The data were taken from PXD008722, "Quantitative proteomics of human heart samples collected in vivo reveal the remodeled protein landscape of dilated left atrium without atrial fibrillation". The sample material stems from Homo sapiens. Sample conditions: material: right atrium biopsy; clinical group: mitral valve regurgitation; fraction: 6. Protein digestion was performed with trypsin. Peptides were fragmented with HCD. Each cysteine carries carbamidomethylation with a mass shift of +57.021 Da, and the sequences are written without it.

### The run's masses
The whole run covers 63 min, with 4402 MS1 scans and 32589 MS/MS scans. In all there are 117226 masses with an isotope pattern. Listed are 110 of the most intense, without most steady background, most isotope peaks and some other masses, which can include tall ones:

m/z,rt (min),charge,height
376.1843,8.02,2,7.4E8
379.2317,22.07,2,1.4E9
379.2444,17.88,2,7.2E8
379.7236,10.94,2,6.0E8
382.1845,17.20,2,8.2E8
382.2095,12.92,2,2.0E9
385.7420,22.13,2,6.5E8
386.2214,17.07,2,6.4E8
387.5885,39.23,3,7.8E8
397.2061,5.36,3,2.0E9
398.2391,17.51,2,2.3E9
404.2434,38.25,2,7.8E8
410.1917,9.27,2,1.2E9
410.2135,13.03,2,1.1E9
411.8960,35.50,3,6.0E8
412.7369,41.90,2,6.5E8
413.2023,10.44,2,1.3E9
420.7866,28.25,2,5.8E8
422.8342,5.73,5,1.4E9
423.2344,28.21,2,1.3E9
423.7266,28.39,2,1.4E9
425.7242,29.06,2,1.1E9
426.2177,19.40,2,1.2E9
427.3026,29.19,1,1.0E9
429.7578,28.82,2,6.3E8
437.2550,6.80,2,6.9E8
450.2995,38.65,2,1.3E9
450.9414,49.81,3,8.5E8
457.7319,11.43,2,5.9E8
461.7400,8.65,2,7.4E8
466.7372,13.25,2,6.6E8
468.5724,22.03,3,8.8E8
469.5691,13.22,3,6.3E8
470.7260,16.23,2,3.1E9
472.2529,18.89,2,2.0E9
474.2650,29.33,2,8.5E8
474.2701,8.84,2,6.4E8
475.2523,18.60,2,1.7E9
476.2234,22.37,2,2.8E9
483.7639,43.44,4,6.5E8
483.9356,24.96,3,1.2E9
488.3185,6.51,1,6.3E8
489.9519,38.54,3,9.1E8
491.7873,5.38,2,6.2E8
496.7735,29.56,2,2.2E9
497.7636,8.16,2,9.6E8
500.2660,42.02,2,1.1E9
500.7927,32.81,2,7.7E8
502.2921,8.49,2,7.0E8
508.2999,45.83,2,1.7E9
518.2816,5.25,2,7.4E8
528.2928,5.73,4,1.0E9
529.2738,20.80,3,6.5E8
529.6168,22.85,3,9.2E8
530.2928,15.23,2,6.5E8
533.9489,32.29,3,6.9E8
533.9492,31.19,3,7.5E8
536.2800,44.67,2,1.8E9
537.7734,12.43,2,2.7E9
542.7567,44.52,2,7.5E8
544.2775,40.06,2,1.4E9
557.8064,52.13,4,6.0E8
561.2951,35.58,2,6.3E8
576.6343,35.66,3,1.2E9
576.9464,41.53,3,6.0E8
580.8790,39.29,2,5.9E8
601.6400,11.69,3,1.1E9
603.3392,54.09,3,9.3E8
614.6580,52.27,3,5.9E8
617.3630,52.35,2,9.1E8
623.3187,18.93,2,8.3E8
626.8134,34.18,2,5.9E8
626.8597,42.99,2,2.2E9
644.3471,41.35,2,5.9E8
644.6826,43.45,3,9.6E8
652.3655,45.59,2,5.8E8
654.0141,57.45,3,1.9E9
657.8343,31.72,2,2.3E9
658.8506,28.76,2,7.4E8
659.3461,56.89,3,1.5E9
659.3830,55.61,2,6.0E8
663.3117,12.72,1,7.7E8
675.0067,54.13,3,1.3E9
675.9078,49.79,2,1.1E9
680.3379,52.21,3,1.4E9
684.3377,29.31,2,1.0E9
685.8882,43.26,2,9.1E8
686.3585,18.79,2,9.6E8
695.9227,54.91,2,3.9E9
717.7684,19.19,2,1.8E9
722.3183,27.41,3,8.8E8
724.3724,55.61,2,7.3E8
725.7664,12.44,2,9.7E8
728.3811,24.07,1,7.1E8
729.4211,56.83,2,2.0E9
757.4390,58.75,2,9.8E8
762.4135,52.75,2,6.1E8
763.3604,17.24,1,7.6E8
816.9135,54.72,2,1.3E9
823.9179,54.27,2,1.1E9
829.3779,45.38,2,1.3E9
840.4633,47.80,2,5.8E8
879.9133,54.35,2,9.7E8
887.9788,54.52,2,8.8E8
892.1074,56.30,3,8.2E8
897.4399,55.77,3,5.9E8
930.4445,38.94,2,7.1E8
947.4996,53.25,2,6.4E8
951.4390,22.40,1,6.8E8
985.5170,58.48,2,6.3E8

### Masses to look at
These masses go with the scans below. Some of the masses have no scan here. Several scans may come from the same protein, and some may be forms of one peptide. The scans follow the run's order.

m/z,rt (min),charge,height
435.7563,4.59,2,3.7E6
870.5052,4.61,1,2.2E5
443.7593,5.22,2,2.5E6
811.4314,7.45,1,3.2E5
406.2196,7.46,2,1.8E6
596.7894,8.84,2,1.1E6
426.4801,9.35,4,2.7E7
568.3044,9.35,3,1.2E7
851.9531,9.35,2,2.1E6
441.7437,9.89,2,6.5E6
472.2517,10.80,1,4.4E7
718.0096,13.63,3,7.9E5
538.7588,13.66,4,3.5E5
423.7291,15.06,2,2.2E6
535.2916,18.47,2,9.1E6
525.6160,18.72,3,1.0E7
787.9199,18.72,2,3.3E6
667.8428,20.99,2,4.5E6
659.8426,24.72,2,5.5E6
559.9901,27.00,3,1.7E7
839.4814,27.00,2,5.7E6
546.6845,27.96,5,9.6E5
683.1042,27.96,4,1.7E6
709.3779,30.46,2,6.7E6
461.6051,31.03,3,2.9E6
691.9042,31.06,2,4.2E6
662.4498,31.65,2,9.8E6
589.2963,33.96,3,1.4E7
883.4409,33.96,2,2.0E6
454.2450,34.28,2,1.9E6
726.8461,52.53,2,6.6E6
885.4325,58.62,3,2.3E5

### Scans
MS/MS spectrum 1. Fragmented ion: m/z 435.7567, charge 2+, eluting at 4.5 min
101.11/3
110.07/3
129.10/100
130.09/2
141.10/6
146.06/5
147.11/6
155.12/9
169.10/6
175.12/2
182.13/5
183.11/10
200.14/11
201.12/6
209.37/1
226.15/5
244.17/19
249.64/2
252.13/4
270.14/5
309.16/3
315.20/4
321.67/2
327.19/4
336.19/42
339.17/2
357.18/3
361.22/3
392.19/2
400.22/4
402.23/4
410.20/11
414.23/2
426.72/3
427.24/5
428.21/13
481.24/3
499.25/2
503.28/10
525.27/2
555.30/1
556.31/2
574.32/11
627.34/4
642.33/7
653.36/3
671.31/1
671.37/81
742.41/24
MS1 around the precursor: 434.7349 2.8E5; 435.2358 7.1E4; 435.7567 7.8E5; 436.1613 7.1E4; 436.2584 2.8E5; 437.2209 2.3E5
Peptide candidates:
1. KAPATSAPK (confident)
From: Nascent polypeptide-associated complex subunit alpha, muscle-specific form (NACA, E9PAV3)
Peak annotations:
101.11 → a1
129.10 → y1-18
130.09 → y1-17
141.10 → internal-AP-28
147.11 → y1
169.10 → internal-AP
182.13 → b2-18
183.11 → b2-17
200.14 → b2
226.15 → y2-18
244.17 → y2
270.14 → b6-17(2+)
315.20 → y3
327.19 → y7-18(2+)
336.19 → y7(2+)
357.18 → internal-PATS
402.23 → y4
427.24 → p-17(2+)
428.21 → internal-PATSA
503.28 → y5
525.27 → internal-PATSAP
556.31 → b6
574.32 → y6
627.34 → b7
653.36 → y7-18
671.37 → y7
742.41 → y8

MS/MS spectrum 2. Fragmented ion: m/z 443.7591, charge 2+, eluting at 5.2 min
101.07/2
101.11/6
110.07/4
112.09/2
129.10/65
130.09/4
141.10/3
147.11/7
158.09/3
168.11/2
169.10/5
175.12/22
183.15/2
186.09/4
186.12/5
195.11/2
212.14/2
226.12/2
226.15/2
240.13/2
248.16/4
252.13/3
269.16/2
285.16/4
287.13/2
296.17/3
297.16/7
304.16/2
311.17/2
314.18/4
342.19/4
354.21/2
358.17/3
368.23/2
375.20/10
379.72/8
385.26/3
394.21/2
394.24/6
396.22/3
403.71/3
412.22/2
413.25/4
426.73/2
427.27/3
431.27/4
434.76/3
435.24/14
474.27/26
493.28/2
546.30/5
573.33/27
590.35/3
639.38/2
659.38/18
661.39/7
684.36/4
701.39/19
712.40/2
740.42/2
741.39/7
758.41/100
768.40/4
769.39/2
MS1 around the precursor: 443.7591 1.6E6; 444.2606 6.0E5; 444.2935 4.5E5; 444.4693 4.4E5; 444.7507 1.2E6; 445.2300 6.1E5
Peptide candidates:
1. KGQVVAER (confident)
From: Isoform 5 of Coronin-6 (CORO6, Q6QEF8-5)
Peak annotations:
101.07 → imm(Q)
101.11 → a1
112.09 → imm(R-17)
158.09 → y1-17
168.11 → b2-18
169.10 → b2-17
175.12 → y1
186.09 → internal-GQ
186.12 → b2
285.16 → internal-GQV
287.13 → y2-17
296.17 → b3-18
297.16 → b3-17
304.16 → y2
314.18 → b3
342.19 → y6-18(2+)
358.17 → y3-17
375.20 → y3
385.26 → a4
396.22 → b4-17
413.25 → b4
434.76 → p-18(2+)
435.24 → p-17(2+)
474.27 → y4
573.33 → y5
684.36 → y6-17
701.39 → y6
712.40 → b7
741.39 → y7-17
758.41 → y7

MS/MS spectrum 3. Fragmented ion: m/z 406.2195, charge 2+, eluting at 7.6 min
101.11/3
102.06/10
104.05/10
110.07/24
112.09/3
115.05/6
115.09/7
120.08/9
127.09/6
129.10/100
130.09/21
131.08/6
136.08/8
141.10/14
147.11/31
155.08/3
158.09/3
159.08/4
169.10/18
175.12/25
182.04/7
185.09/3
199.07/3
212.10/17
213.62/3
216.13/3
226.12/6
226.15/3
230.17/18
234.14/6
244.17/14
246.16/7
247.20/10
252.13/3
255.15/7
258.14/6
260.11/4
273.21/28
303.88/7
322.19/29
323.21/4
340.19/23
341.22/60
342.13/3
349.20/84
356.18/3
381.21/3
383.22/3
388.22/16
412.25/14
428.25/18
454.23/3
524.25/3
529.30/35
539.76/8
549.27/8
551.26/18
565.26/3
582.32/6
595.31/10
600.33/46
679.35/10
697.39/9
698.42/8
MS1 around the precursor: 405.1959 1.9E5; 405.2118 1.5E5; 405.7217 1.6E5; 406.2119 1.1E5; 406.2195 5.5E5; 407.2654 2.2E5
Peptide candidates:
1. GGPATSPPK (confident)
From: Nascent polypeptide-associated complex subunit alpha, muscle-specific form (NACA, E9PAV3)
Peak annotations:
101.11 → imm(K)
115.05 → b2
127.09 → internal-GP-28
129.10 → y1-18
130.09 → y1-17
141.10 → internal-PA-28
147.11 → y1
155.08 → internal-GP
169.10 → internal-PA
185.09 → internal-SP
212.10 → b3
226.12 → internal-GPA
226.15 → y2-18
244.17 → y2
323.21 → y3-18
340.19 → y7-18(2+)
341.22 → y3
349.20 → y7(2+)
428.25 → y4
454.23 → internal-PATSP
529.30 → y5
582.32 → y6-18
600.33 → y6
697.39 → y7

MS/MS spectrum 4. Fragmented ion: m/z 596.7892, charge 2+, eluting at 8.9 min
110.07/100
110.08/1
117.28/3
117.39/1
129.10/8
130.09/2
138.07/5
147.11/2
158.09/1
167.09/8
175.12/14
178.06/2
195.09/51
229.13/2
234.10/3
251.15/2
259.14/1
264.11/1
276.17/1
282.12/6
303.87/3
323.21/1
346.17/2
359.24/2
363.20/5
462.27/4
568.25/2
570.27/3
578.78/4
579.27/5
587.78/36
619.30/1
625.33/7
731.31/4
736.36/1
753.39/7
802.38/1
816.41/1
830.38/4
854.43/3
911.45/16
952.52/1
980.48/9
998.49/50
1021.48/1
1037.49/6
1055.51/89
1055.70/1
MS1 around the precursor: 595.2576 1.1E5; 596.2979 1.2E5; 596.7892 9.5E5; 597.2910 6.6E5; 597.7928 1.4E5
Peptide candidates:
1. HGSGTQYVSTR (confident)
From: Protein ARK2N (ARK2N, Q96B23)
Peak annotations:
110.07 → imm(H)
158.09 → y1-17
167.09 → a2
175.12 → y1
195.09 → b2
259.14 → y2-17
264.11 → b3-18
276.17 → y2
282.12 → b3
346.17 → y3-17
363.20 → y3
462.27 → y4
568.25 → b6
587.78 → p-18(2+)
625.33 → y5
731.31 → b7
736.36 → y6-17
753.39 → y6
802.38 → a8
830.38 → b8
854.43 → y7
911.45 → y8
980.48 → y9-18
998.49 → y9
1037.49 → y10-18
1055.51 → y10

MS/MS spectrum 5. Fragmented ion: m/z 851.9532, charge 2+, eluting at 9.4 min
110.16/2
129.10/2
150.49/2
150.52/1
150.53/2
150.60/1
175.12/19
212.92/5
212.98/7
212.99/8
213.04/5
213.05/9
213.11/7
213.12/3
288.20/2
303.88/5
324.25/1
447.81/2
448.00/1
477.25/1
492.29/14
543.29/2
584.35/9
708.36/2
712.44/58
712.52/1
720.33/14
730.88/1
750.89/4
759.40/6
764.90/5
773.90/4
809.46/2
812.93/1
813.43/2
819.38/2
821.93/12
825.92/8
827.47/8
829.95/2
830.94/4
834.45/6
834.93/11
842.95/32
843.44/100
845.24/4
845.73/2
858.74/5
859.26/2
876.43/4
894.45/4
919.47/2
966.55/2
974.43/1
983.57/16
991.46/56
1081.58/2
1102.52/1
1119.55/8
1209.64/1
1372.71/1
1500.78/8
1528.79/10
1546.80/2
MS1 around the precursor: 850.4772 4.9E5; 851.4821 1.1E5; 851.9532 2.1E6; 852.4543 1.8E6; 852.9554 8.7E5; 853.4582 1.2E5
Peptide candidates:
1. GKGAYQDRDKPAQIR (confident)
From: T-complex protein 1 subunit delta (CCT4, P50991)
Peak annotations:
175.12 → y1
288.20 → y2
477.25 → b5
492.29 → y8(2+)
584.35 → y5
708.36 → b13(2+)
712.44 → y6
720.33 → b7
730.88 → y12(2+)
759.40 → y13(2+)
764.90 → b14(2+)
809.46 → y7-18
827.47 → y7
842.95 → p-18(2+)
843.44 → p-17(2+)
876.43 → b8
966.55 → y8-17
974.43 → b9-17
983.57 → y8
991.46 → b9
1081.58 → y9-17
1102.52 → b10-17
1119.55 → b10
1209.64 → y10-17
1372.71 → y11-17
1528.79 → b14

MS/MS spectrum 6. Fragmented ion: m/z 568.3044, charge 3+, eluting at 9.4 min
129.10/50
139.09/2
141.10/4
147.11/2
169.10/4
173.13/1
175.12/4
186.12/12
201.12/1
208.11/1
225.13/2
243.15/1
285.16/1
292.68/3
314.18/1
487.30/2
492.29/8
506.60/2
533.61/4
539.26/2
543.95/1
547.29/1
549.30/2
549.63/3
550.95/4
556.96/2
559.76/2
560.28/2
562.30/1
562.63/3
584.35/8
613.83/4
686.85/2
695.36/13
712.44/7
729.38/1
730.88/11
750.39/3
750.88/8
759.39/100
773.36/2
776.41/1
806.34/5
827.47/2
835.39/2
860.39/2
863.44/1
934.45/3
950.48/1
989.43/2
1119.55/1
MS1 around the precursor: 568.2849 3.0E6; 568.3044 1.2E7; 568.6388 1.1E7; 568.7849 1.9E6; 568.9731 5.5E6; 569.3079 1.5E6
The same neutral mass as scan 5, at another charge and at about the same time. Recurring here: scan 5's b10, y1, y5, y6, y7, y8(2+), y12(2+) and y13(2+).
Peptide candidates:
1. GKGAYQDRDKPAQIR (confident)
From: T-complex protein 1 subunit delta (CCT4, P50991)
Peak annotations:
169.10 → b2-17
175.12 → y1
186.12 → b2
225.13 → b3-18
243.15 → b3
292.68 → y5(2+)
314.18 → b4
487.30 → y4
492.29 → y8(2+)
506.60 → y13(3+)
549.30 → y14(3+)
549.63 → y14(3+) 13C
560.28 → b10(2+)
562.30 → p-18(3+)
562.63 → p-17(3+)
584.35 → y5
613.83 → y10(2+)
686.85 → y11-17(2+)
695.36 → y11(2+)
712.44 → y6
730.88 → y12(2+)
750.39 → y13-18(2+)
750.88 → y13-17(2+)
759.39 → y13(2+)
827.47 → y7
1119.55 → b10

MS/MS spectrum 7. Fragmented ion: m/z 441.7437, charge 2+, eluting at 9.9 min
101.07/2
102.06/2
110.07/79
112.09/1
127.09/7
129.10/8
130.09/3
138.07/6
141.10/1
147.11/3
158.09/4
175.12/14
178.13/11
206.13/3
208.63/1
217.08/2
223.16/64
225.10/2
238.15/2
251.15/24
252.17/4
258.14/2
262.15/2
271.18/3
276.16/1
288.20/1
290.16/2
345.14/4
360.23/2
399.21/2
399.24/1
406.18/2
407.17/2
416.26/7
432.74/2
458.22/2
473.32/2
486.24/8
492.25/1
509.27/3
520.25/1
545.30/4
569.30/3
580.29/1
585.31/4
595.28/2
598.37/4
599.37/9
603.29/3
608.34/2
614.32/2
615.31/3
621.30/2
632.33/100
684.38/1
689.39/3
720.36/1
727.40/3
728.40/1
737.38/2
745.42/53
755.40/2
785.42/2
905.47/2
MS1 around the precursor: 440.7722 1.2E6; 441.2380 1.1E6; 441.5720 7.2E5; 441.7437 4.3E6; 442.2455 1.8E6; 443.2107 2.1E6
Peptide candidates:
1. HISEQLR (fairly confident)
2. HLSEQLR (doubtful)
From: Autophagy-related protein 16-1 (ATG16L1, Q676U5) (or a close relative)
Peak annotations for the first candidate:
101.07 → imm(Q)
102.06 → imm(E)
110.07 → imm(H)
112.09 → imm(R-17)
158.09 → y1-17
175.12 → y1
217.08 → internal-SE
223.16 → a2
251.15 → b2
271.18 → y2-17
288.20 → y2
345.14 → internal-SEQ
399.24 → y3-17
416.26 → y3
432.74 → p-18(2+)
458.22 → internal-ISEQ
545.30 → y4
595.28 → b5
614.32 → y5-18
615.31 → y5-17
632.33 → y5
727.40 → y6-18
728.40 → y6-17
745.42 → y6

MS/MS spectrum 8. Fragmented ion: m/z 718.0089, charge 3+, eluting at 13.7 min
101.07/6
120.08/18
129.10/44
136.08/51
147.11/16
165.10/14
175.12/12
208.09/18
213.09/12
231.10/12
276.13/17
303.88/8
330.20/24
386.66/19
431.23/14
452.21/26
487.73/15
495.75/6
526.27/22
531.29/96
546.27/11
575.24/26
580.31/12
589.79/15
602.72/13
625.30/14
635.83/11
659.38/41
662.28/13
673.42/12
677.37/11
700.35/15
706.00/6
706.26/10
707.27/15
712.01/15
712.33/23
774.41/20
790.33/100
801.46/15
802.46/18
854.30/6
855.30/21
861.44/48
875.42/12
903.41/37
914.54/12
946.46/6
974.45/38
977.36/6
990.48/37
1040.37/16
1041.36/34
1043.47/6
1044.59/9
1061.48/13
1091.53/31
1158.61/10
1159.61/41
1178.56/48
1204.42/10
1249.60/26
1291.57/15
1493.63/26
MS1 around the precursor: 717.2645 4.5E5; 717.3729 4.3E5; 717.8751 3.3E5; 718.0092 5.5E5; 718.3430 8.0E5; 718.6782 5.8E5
Peptide candidates:
1. RDSSESQLASTESDKPTTGR (confident)
From: Protein ARK2N (ARK2N, Q96B23)
Peak annotations:
101.07 → imm(Q)
175.12 → y1
213.09 → internal-TE-18
231.10 → internal-TE
330.20 → y6(2+)
386.66 → b7-18(2+)
431.23 → y8(2+)
452.21 → b8(2+)
487.73 → b9(2+)
495.75 → y9(2+)
531.29 → y5
546.27 → y10(2+)
575.24 → b5
589.79 → y11(2+)
625.30 → y12(2+)
659.38 → y6
662.28 → b6
712.01 → p-18(3+)
712.33 → p-17(3+)
774.41 → y7
790.33 → b7
861.44 → y8
875.42 → a8
903.41 → b8
946.46 → a9
974.45 → b9
990.48 → y9
1043.47 → b10-18
1061.48 → b10
1091.53 → y10
1178.56 → y11
1249.60 → y12
1291.57 → b12
1493.63 → b14

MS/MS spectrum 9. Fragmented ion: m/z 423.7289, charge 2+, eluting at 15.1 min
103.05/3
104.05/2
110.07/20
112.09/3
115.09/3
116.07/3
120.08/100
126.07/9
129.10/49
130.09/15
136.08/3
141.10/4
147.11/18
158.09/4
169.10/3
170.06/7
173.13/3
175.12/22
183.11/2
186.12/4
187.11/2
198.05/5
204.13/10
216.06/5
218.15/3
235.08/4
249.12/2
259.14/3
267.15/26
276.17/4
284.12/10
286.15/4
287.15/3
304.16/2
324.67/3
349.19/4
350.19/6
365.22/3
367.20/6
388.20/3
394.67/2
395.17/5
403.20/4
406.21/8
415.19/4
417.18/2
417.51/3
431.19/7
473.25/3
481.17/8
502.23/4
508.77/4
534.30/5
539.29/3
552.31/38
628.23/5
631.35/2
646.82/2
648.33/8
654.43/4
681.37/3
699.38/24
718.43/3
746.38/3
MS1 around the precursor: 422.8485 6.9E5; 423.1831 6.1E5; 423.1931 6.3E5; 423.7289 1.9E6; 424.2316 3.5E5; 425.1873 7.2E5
Peptide candidates:
1. FFKGYGK (confident)
From: Serine/arginine-rich splicing factor 4 (SRSF4, Q08170)
Peak annotations:
120.08 → imm(F)
129.10 → y1-18
130.09 → y1-17
136.08 → imm(Y)
147.11 → y1
186.12 → y2-18
187.11 → y2-17
204.13 → y2
267.15 → a2
276.17 → internal-FK
349.19 → y3-18
350.19 → y6(2+)
367.20 → y3
406.21 → y4-18
552.31 → y5
699.38 → y6

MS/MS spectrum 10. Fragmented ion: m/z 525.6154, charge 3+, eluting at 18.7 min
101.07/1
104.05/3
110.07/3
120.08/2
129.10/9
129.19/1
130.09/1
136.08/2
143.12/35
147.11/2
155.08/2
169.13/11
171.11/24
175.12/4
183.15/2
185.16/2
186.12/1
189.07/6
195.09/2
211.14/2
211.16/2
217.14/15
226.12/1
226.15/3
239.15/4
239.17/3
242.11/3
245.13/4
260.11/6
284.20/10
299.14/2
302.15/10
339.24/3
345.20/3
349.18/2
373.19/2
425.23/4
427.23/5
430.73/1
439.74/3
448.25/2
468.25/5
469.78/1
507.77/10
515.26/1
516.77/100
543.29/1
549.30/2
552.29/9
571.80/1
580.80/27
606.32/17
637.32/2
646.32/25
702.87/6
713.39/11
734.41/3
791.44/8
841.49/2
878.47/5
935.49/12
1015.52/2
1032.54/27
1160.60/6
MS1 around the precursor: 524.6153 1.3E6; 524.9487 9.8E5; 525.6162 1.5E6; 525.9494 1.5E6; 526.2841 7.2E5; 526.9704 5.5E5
Peptide candidates:
1. AVIMGAPGSGKGTVSSR (confident)
From: GTP:AMP phosphotransferase AK3, mitochondrial (AK3, Q9UIJ7)
Peak annotations:
104.05 → imm(M)
143.12 → a2
155.08 → internal-PG
171.11 → b2
175.12 → y1
186.12 → internal-GK
189.07 → internal-MG
217.14 → internal-IM-28
226.12 → internal-GAP
242.11 → internal-PGS
245.13 → internal-IM
260.11 → internal-MGA
284.20 → b3
299.14 → internal-PGSG
302.15 → internal-IMG
349.18 → y3
373.19 → internal-IMGA
427.23 → internal-PGSGK
430.73 → y9-18(2+)
439.74 → y9(2+)
448.25 → y4
468.25 → y10(2+)
507.77 → y11-18(2+)
516.77 → y11(2+)
543.29 → b6
549.30 → y5
552.29 → y12(2+)
571.80 → y13-18(2+)
580.80 → y13(2+)
606.32 → y6
637.32 → y14-18(2+)
646.32 → y14(2+)
702.87 → y15(2+)
734.41 → y7
791.44 → y8
878.47 → y9
935.49 → y10
1032.54 → y11
1160.60 → y13

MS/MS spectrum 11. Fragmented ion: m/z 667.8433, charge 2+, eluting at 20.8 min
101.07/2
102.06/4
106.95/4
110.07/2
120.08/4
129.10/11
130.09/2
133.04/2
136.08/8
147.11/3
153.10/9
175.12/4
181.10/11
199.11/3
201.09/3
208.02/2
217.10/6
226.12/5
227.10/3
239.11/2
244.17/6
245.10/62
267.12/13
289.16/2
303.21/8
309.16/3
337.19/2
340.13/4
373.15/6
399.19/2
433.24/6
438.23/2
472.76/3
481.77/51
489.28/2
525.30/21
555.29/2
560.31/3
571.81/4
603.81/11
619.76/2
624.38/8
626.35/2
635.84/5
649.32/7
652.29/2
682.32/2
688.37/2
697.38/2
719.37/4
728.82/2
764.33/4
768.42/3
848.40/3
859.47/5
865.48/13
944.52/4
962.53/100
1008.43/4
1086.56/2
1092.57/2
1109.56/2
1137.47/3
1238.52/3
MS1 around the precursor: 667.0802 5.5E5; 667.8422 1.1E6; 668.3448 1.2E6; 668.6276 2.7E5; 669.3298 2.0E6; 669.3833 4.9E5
Peptide candidates:
1. GAPM[Oxidation]PPAATPPSPK (confident)
From: Nascent polypeptide-associated complex subunit alpha, muscle-specific form (NACA, E9PAV3)
Peak annotations:
101.07 → a2
129.10 → y1-18
130.09 → y1-17
147.11 → y1
181.10 → internal-TP-18
199.11 → internal-TP
217.10 → internal-PM[Oxidation]-28
226.12 → b3
244.17 → y2
245.10 → internal-PM[Oxidation]
309.16 → b4-64
337.19 → internal-PPAA
373.15 → b4
433.24 → y9(2+)
438.23 → internal-PPAAT
472.76 → y10-18(2+)
481.77 → y10(2+)
525.30 → y5
555.29 → y11(2+)
571.81 → y12-64(2+)
603.81 → y12(2+)
626.35 → y6
635.84 → p-64(2+)
697.38 → y7
768.42 → y8
865.48 → y9
944.52 → y10-18
962.53 → y10
1109.56 → y11

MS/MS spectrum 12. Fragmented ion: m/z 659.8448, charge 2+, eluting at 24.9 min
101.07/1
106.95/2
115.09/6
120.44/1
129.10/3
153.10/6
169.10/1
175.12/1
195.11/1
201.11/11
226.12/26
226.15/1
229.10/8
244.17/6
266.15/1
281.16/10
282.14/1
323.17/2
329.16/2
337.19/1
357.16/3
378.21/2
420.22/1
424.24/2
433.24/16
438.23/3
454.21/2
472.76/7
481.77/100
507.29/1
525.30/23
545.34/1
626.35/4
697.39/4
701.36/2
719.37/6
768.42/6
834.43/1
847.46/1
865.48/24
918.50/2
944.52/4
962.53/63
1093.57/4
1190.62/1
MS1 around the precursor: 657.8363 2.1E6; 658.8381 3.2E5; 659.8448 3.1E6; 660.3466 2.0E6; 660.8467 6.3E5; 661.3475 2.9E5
Against scan 11, the neutral mass is about 16.00 Da lighter. Shared peaks include that scan's y5, y6, y7, y8, y9, y9(2+), y10 and y10(2+). Moved by the same mass: that scan's b4 to 357.16, y11 to 1093.57.
Peptide candidates:
1. GAPMPPAATPPSPK (confident)
From: Nascent polypeptide-associated complex subunit alpha, muscle-specific form (NACA, E9PAV3)
Peak annotations:
101.07 → a2
129.10 → y1-18
169.10 → internal-AP
195.11 → internal-PP
201.11 → internal-PM-28
226.12 → b3
226.15 → y2-18
229.10 → internal-PM
244.17 → y2
266.15 → internal-PPA
282.14 → internal-PPS
329.16 → a4
337.19 → internal-PPAA
357.16 → b4
424.24 → y9-18(2+)
433.24 → y9(2+)
438.23 → internal-PPAAT
454.21 → b5
472.76 → y10-18(2+)
481.77 → y10(2+)
507.29 → y5-18
525.30 → y5
626.35 → y6
697.39 → y7
768.42 → y8
847.46 → y9-18
865.48 → y9
944.52 → y10-18
962.53 → y10
1093.57 → y11
1190.62 → y12

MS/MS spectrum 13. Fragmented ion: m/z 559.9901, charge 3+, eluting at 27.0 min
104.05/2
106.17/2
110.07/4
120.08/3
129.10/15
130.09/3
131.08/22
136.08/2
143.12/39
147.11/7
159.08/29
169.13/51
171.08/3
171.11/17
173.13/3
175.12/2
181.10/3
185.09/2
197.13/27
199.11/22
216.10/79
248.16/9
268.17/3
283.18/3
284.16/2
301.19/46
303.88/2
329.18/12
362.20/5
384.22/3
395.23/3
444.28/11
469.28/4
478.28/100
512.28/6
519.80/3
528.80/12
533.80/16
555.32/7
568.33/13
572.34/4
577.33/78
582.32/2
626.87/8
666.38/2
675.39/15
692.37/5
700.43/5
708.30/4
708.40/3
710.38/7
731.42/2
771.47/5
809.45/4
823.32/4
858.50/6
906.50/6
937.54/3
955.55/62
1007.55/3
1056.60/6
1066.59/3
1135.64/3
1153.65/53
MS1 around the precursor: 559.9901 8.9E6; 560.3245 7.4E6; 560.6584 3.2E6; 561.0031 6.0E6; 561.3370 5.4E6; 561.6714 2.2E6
Peptide candidates:
1. SAGIPVPTPSAKQPVTK (confident)
From: Nascent polypeptide-associated complex subunit alpha, muscle-specific form (NACA, E9PAV3)
Peak annotations:
129.10 → y1-18
130.09 → y1-17
131.08 → a2
143.12 → internal-GI-28
147.11 → y1
159.08 → b2
169.13 → internal-PV-28
171.11 → internal-GI
181.10 → internal-PT-18
185.09 → internal-PS
197.13 → internal-PV
199.11 → internal-PT
216.10 → b3
248.16 → y2
268.17 → internal-GIP
301.19 → a4
329.18 → b4
384.22 → internal-PSAK
395.23 → internal-PVPT
444.28 → y4
469.28 → y9-18(2+)
478.28 → y9(2+)
512.28 → internal-PSAKQ
519.80 → y10-18(2+)
528.80 → y10(2+)
555.32 → y5-17
568.33 → y11-18(2+)
572.34 → y5
577.33 → y11(2+)
582.32 → internal-PTPSAK
626.87 → y12(2+)
666.38 → y13-18(2+)
675.39 → y13(2+)
700.43 → y6
771.47 → y7
858.50 → y8
937.54 → y9-18
955.55 → y9
1056.60 → y10
1135.64 → y11-18
1153.65 → y11

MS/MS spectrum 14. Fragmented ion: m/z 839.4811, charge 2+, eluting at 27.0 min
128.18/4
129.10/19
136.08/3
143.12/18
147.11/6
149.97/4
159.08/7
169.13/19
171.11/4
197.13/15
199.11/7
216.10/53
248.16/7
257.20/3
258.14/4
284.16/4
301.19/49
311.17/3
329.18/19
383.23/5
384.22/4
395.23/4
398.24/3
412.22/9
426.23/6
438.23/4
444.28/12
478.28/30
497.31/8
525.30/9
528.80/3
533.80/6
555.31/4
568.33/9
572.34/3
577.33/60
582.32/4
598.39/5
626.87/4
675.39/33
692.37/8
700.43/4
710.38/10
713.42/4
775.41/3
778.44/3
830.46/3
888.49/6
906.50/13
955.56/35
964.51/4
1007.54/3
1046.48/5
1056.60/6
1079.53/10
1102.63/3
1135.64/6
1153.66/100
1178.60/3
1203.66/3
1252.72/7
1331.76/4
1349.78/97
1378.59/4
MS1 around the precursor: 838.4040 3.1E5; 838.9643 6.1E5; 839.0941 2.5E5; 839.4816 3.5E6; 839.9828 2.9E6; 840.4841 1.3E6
Same neutral mass as scan 13, at another charge and at about the same time. Shared peaks include that scan's y9, y9(2+), y10, y10(2+), y11, y11(2+), y12(2+) and y13(2+).
Peptide candidates:
1. SAGIPVPTPSAKQPVTK (confident)
From: Nascent polypeptide-associated complex subunit alpha, muscle-specific form (NACA, E9PAV3)
Peak annotations:
129.10 → y1-18
143.12 → internal-GI-28
147.11 → y1
159.08 → b2
169.13 → internal-PV-28
171.11 → internal-GI
197.13 → internal-PV
199.11 → internal-PT
216.10 → b3
248.16 → y2
301.19 → a4
311.17 → b4-18
329.18 → b4
384.22 → internal-PSAK
395.23 → internal-PVPT
398.24 → a5
426.23 → b5
444.28 → y4
478.28 → y9(2+)
497.31 → a6
525.30 → b6
528.80 → y10(2+)
555.31 → y5-17
568.33 → y11-18(2+)
572.34 → y5
577.33 → y11(2+)
582.32 → internal-PTPSAK
626.87 → y12(2+)
675.39 → y13(2+)
700.43 → y6
955.56 → y9
1056.60 → y10
1135.64 → y11-18
1153.66 → y11
1252.72 → y12
1331.76 → y13-18
1349.78 → y13

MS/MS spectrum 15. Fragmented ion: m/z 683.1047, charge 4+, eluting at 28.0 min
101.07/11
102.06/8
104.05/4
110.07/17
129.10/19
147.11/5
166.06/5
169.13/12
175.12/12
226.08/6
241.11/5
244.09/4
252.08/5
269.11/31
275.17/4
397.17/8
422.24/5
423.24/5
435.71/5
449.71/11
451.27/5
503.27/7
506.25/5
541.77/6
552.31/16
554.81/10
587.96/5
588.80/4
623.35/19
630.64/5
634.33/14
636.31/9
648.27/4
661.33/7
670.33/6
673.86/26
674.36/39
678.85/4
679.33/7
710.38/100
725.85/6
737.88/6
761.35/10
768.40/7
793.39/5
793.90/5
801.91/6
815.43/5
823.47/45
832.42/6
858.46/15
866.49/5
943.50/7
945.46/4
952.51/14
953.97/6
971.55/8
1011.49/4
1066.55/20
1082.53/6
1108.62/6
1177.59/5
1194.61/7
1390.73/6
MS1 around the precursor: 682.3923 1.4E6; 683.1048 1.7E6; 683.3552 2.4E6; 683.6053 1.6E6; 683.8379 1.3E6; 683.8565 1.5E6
Peptide candidates:
1. MHQHNIHLAKEPVQNEISATYIR (confident)
From: Nicotinamide/nicotinic acid mononucleotide adenylyltransferase 3 (NMNAT3, Q96T66)
Peak annotations:
101.07 → imm(Q)
102.06 → imm(E)
104.05 → imm(M)
110.07 → imm(H)
175.12 → y1
226.08 → internal-NE-18
241.11 → a2
244.09 → internal-NE
269.11 → b2
397.17 → b3
449.71 → b7(2+)
451.27 → y3
506.25 → b8(2+)
541.77 → b9(2+)
552.31 → y4
588.80 → y10-18(2+)
623.35 → y5
636.31 → b16(3+)
648.27 → b5
661.33 → b11-18(2+)
670.33 → b11(2+)
678.85 → p-17(4+)
710.38 → y6
761.35 → b6
768.40 → b13(2+)
815.43 → y14-18(2+)
823.47 → y7
832.42 → b14(2+)
945.46 → b16-17(2+)
952.51 → y8
953.97 → b16(2+)
1011.49 → b8
1066.55 → y9
1082.53 → b9
1177.59 → y10-17
1194.61 → y10
1390.73 → y12

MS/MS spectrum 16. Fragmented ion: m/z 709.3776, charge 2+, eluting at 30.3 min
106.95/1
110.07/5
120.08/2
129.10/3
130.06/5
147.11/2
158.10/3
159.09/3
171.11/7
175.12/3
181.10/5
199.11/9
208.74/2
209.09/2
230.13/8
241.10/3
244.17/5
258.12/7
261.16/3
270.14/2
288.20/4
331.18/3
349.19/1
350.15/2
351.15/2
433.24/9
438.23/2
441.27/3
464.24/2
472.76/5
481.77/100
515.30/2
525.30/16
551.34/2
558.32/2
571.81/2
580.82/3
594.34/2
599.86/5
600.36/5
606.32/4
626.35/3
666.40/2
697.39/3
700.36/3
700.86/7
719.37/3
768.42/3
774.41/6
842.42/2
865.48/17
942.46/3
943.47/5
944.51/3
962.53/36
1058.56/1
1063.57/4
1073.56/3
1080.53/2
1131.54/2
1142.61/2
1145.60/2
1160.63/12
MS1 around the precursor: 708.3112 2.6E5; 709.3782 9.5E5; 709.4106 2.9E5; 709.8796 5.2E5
Peptide candidates:
1. WAPTPPAATPPSPK (confident)
From: Nascent polypeptide-associated complex subunit alpha, muscle-specific form (NACA, E9PAV3)
Peak annotations:
129.10 → y1-18
147.11 → y1
159.09 → imm(W)
171.11 → internal-PT-28
181.10 → internal-PT-18
199.11 → internal-PT
230.13 → a2
244.17 → y2
258.12 → b2
270.14 → internal-APT
433.24 → y9(2+)
438.23 → internal-PPAAT
472.76 → y10-18(2+)
481.77 → y10(2+)
525.30 → y5
571.81 → y12-18(2+)
580.82 → y12(2+)
626.35 → y6
697.39 → y7
700.36 → p-18(2+)
700.86 → p-17(2+)
768.42 → y8
865.48 → y9
944.51 → y10-18
962.53 → y10
1063.57 → y11
1142.61 → y12-18
1160.63 → y12

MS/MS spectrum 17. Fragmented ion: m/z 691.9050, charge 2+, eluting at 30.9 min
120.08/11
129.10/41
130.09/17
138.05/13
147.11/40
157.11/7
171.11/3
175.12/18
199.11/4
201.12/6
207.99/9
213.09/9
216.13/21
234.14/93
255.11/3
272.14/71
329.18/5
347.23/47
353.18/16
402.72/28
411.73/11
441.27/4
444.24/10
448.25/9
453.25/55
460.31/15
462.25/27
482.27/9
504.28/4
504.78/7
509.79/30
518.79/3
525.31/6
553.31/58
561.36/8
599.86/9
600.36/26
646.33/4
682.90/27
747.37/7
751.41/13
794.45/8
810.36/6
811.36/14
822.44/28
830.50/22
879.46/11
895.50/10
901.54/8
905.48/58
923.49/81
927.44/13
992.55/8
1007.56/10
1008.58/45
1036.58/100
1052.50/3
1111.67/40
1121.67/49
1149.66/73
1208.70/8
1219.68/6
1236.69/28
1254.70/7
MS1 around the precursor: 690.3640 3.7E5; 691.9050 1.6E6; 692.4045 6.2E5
Peptide candidates:
1. RDPIAPTATLLSK (confident)
From: Nascent polypeptide-associated complex subunit alpha, muscle-specific form (NACA, E9PAV3)
Peak annotations:
129.10 → y1-18
130.09 → y1-17
147.11 → y1
171.11 → internal-PT-28
199.11 → internal-PT
201.12 → internal-LS
213.09 → internal-DP
216.13 → y2-18
234.14 → y2
255.11 → b2-17
272.14 → b2
347.23 → y3
402.72 → b8-18(2+)
411.73 → b8(2+)
453.25 → b9-18(2+)
460.31 → y4
462.25 → b9(2+)
482.27 → b4
509.79 → b10-18(2+)
518.79 → b10(2+)
525.31 → a5
553.31 → b5
561.36 → y5
682.90 → p-18(2+)
751.41 → b7
794.45 → a8
822.44 → b8
830.50 → y8
895.50 → a9
901.54 → y9
905.48 → b9-18
923.49 → b9
1008.58 → a10
1036.58 → b10
1111.67 → y11
1121.67 → a11
1149.66 → b11
1208.70 → y12-18
1236.69 → b12

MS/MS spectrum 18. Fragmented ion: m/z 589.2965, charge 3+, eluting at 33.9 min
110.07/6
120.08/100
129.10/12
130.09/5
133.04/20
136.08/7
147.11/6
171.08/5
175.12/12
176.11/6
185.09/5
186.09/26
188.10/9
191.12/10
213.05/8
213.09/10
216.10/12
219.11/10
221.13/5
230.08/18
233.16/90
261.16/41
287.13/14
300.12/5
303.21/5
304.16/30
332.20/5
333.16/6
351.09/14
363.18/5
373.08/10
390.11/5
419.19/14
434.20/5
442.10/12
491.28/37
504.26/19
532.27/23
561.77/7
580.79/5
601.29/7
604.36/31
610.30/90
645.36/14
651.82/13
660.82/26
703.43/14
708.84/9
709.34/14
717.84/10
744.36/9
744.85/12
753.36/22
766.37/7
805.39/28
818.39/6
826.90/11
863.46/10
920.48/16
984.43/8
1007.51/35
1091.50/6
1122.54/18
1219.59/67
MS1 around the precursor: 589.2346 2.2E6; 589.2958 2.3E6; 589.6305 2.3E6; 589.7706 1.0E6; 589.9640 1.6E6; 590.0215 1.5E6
Peptide candidates:
1. IFANTPDSGCVLGMRK (confident)
From: ATP-dependent 6-phosphofructokinase, muscle type (PFKM, P08237)
Peak annotations:
120.08 → imm(F)
129.10 → y1-18
130.09 → y1-17
133.04 → imm(C(cam))
147.11 → y1
185.09 → internal-PD-28
186.09 → internal-AN
188.10 → internal-NT-28
191.12 → internal-FA-28
213.09 → internal-PD
216.10 → internal-NT
219.11 → internal-FA
233.16 → a2
261.16 → b2
287.13 → internal-ANT
300.12 → internal-PDS
303.21 → y2
332.20 → b3
333.16 → internal-FAN
434.20 → internal-FANT
491.28 → y4
504.26 → y9(2+)
561.77 → y10(2+)
601.29 → y11-18(2+)
604.36 → y5
610.30 → y11(2+)
651.82 → y12-18(2+)
660.82 → y12(2+)
703.43 → y6
708.84 → y13-18(2+)
709.34 → y13-17(2+)
717.84 → y13(2+)
744.36 → y14-18(2+)
744.85 → y14-17(2+)
753.36 → y14(2+)
818.39 → y15-17(2+)
826.90 → y15(2+)
863.46 → y7
920.48 → y8
1007.51 → y9
1122.54 → y10
1219.59 → y11

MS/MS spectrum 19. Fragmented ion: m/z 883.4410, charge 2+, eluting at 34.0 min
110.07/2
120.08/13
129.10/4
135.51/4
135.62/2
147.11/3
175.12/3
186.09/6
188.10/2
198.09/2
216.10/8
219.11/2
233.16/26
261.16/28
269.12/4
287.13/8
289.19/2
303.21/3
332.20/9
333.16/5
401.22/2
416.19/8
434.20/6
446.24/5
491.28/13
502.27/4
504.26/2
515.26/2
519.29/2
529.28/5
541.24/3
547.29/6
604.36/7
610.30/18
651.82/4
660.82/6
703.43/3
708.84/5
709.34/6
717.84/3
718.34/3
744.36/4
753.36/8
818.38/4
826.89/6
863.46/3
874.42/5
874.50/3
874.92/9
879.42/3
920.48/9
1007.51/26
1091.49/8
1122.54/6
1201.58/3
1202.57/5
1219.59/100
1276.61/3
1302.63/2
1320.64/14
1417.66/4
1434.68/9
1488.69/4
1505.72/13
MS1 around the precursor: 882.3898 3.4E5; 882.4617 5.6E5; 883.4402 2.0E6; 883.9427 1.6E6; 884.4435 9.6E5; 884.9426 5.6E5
The same neutral mass as scan 18, at another charge and at about the same time. Shared peaks include that scan's y9(2+), y10, y11, y11(2+), y12(2+), y13(2+), y14(2+) and y15(2+).
Peptide candidates:
1. IFANTPDSGCVLGMRK (confident)
From: ATP-dependent 6-phosphofructokinase, muscle type (PFKM, P08237)
Peak annotations:
120.08 → imm(F)
129.10 → y1-18
147.11 → y1
186.09 → internal-AN
188.10 → internal-NT-28
198.09 → internal-NT-18
216.10 → internal-NT
219.11 → internal-FA
233.16 → a2
261.16 → b2
269.12 → internal-ANT-18
287.13 → internal-ANT
303.21 → y2
332.20 → b3
333.16 → internal-FAN
401.22 → internal-VLGM
434.20 → internal-FANT
446.24 → b4
491.28 → y4
504.26 → y9(2+)
519.29 → a5
529.28 → b5-18
547.29 → b5
604.36 → y5
610.30 → y11(2+)
651.82 → y12-18(2+)
660.82 → y12(2+)
703.43 → y6
708.84 → y13-18(2+)
709.34 → y13-17(2+)
717.84 → y13(2+)
718.34 → y13(2+) 13C
744.36 → y14-18(2+)
753.36 → y14(2+)
818.38 → y15-17(2+)
826.89 → y15(2+)
863.46 → y7
874.92 → p-17(2+)
920.48 → y8
1007.51 → y9
1122.54 → y10
1201.58 → y11-18
1202.57 → y11-17
1219.59 → y11
1302.63 → y12-18
1320.64 → y12
1417.66 → y13-17
1434.68 → y13
1488.69 → y14-17
1505.72 → y14

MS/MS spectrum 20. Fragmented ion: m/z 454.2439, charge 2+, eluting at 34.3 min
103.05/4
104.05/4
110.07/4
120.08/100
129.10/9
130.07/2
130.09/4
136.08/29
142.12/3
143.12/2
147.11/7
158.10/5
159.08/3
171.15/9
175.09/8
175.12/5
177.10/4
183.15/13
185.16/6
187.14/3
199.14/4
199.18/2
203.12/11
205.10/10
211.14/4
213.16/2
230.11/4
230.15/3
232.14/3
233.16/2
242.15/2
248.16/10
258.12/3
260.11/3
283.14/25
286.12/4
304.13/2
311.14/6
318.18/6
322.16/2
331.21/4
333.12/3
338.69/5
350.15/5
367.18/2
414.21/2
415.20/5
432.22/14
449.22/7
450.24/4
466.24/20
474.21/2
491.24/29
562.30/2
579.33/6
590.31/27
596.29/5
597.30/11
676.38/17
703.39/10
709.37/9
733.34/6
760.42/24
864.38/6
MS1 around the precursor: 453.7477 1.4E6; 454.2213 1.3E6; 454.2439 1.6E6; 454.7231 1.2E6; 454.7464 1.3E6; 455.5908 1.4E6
Peptide candidates:
1. FGLVCVGR (confident)
From: Nicotinamide/nicotinic acid mononucleotide adenylyltransferase 3 (NMNAT3, Q96T66)
Peak annotations:
120.08 → imm(F)
175.12 → y1
177.10 → a2
185.16 → internal-LV-28
205.10 → b2
213.16 → internal-LV
232.14 → y2
260.11 → internal-VC
318.18 → b3
331.21 → y3
474.21 → y4-17
491.24 → y4
590.31 → y5
703.39 → y6
760.42 → y7

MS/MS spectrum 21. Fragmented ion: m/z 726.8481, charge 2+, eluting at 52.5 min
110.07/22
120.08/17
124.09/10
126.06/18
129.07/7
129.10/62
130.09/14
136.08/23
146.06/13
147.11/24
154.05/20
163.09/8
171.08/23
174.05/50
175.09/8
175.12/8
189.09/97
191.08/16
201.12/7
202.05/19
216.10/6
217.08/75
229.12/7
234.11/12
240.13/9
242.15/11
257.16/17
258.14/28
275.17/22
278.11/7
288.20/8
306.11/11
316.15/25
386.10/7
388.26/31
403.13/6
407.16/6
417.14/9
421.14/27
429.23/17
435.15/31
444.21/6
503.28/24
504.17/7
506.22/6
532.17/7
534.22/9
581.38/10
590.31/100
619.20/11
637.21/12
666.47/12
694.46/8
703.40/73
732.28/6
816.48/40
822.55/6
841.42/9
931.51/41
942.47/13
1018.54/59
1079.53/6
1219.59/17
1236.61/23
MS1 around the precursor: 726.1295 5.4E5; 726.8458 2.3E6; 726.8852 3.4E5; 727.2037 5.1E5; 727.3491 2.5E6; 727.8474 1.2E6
Peptide candidates:
1. SEW[Dioxidation]SDLLSDLQK (fairly confident)
From: ATP-dependent 6-phosphofructokinase, muscle type (PFKM, P08237)
Peak annotations:
129.10 → y1-18
130.09 → y1-17
147.11 → y1
189.09 → a2
201.12 → internal-LS
217.08 → b2
229.12 → internal-DL
242.15 → internal-LQ
257.16 → y2-18
258.14 → y2-17
275.17 → y2
278.11 → internal-W[Dioxidation]S-28
306.11 → internal-W[Dioxidation]S
316.15 → internal-SDL
388.26 → y3
403.13 → internal-W[Dioxidation]SD-18
407.16 → a3
417.14 → b3-18
421.14 → internal-W[Dioxidation]SD
429.23 → internal-SDLL
435.15 → b3
444.21 → internal-SDLQ
503.28 → y4
504.17 → b4-18
534.22 → internal-W[Dioxidation]SDL
590.31 → y5
619.20 → b5-18
637.21 → b5
703.40 → y6
732.28 → b6-18
816.48 → y7
931.51 → y8
1018.54 → y9
1219.59 → y10-17
1236.61 → y10

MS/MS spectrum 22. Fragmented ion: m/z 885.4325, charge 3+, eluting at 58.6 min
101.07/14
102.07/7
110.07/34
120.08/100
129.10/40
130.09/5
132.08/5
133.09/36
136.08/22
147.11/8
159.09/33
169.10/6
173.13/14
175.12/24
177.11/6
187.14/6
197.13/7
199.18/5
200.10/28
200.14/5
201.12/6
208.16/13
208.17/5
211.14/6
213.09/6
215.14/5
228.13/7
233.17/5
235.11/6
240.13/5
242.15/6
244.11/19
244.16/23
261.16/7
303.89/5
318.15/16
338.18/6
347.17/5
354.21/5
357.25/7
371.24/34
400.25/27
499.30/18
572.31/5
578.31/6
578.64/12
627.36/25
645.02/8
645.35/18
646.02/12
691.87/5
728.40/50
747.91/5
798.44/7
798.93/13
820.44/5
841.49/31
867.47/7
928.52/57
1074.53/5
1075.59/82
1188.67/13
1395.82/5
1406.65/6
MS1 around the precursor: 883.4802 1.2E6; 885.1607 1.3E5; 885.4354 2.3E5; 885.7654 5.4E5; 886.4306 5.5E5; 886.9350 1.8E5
Peptide candidates:
1. GWWDGQGAFDFAQIFSLTQQPVR (fairly confident)
From: Secernin-2 (SCRN2, Q96FV2)
Peak annotations:
101.07 → imm(Q)
120.08 → imm(F)
159.09 → imm(W)
173.13 → internal-SL-28
175.12 → y1
187.14 → internal-LT-28
197.13 → internal-PV
200.10 → internal-AQ
201.12 → internal-SL
215.14 → internal-LT
233.17 → internal-IF-28
235.11 → internal-FS
242.15 → internal-QI
244.11 → b2
261.16 → internal-IF
347.17 → internal-FAQ
354.21 → y3-17
371.24 → y3
499.30 → y4
627.36 → y5
728.40 → y6
841.49 → y7
928.52 → y8
1075.59 → y9
1188.67 → y10

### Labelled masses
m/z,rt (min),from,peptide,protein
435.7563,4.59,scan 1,KAPATSAPK,NACA
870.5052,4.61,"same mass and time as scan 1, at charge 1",KAPATSAPK,NACA
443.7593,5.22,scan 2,KGQVVAER,CORO6
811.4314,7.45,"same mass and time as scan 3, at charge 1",GGPATSPPK,NACA
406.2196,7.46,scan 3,GGPATSPPK,NACA
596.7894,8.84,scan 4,HGSGTQYVSTR,ARK2N
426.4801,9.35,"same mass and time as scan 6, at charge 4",GKGAYQDRDKPAQIR,CCT4
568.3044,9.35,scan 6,GKGAYQDRDKPAQIR,CCT4
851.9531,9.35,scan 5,GKGAYQDRDKPAQIR,CCT4
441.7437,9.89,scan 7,HISEQLR,ATG16L1 (or a close relative)
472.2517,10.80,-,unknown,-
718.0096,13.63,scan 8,RDSSESQLASTESDKPTTGR,ARK2N
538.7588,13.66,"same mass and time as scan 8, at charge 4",RDSSESQLASTESDKPTTGR,ARK2N
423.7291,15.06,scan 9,FFKGYGK,SRSF4
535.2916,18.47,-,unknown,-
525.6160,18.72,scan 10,AVIMGAPGSGKGTVSSR,AK3
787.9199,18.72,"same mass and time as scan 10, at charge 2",AVIMGAPGSGKGTVSSR,AK3
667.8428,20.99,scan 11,GAPM[Oxidation]PPAATPPSPK,NACA
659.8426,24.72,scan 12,GAPMPPAATPPSPK,NACA
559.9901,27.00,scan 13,SAGIPVPTPSAKQPVTK,NACA
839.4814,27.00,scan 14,SAGIPVPTPSAKQPVTK,NACA
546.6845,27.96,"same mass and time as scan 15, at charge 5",MHQHNIHLAKEPVQNEISATYIR,NMNAT3
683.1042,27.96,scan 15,MHQHNIHLAKEPVQNEISATYIR,NMNAT3
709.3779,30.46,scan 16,WAPTPPAATPPSPK,NACA
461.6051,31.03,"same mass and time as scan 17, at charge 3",RDPIAPTATLLSK,NACA
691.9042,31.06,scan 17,RDPIAPTATLLSK,NACA
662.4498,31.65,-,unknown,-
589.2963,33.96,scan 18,IFANTPDSGCVLGMRK,PFKM
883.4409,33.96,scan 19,IFANTPDSGCVLGMRK,PFKM
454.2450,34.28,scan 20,FGLVCVGR,NMNAT3
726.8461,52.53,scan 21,SEW[Dioxidation]SDLLSDLQK,PFKM
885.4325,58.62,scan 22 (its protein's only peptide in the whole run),GWWDGQGAFDFAQIFSLTQQPVR,SCRN2 (rests on one peptide)

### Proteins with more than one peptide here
- Scans 1, 3, 11, 12, 13, 14, 16 and 17: 6 peptides of Nascent polypeptide-associated complex subunit alpha, muscle-specific form (NACA, E9PAV3). These scans cover residues 961-974, 1101-1114, 1299-1307, 1445-1453, 1524-1536 and 1867-1883 of its 2078 residues.
- Scans 4 and 8: 2 peptides of Protein ARK2N (ARK2N, Q96B23). These scans cover residues 64-83 and 359-369 of its 404 residues.
- Scans 15 and 20: 2 peptides of Nicotinamide/nicotinic acid mononucleotide adenylyltransferase 3 (NMNAT3, Q96T66). These scans cover residues 160-167 and 184-206 of its 252 residues.
- Scans 18, 19 and 21: 2 peptides of ATP-dependent 6-phosphofructokinase, muscle type (PFKM, P08237). These scans cover residues 130-141 and 700-715 of its 780 residues.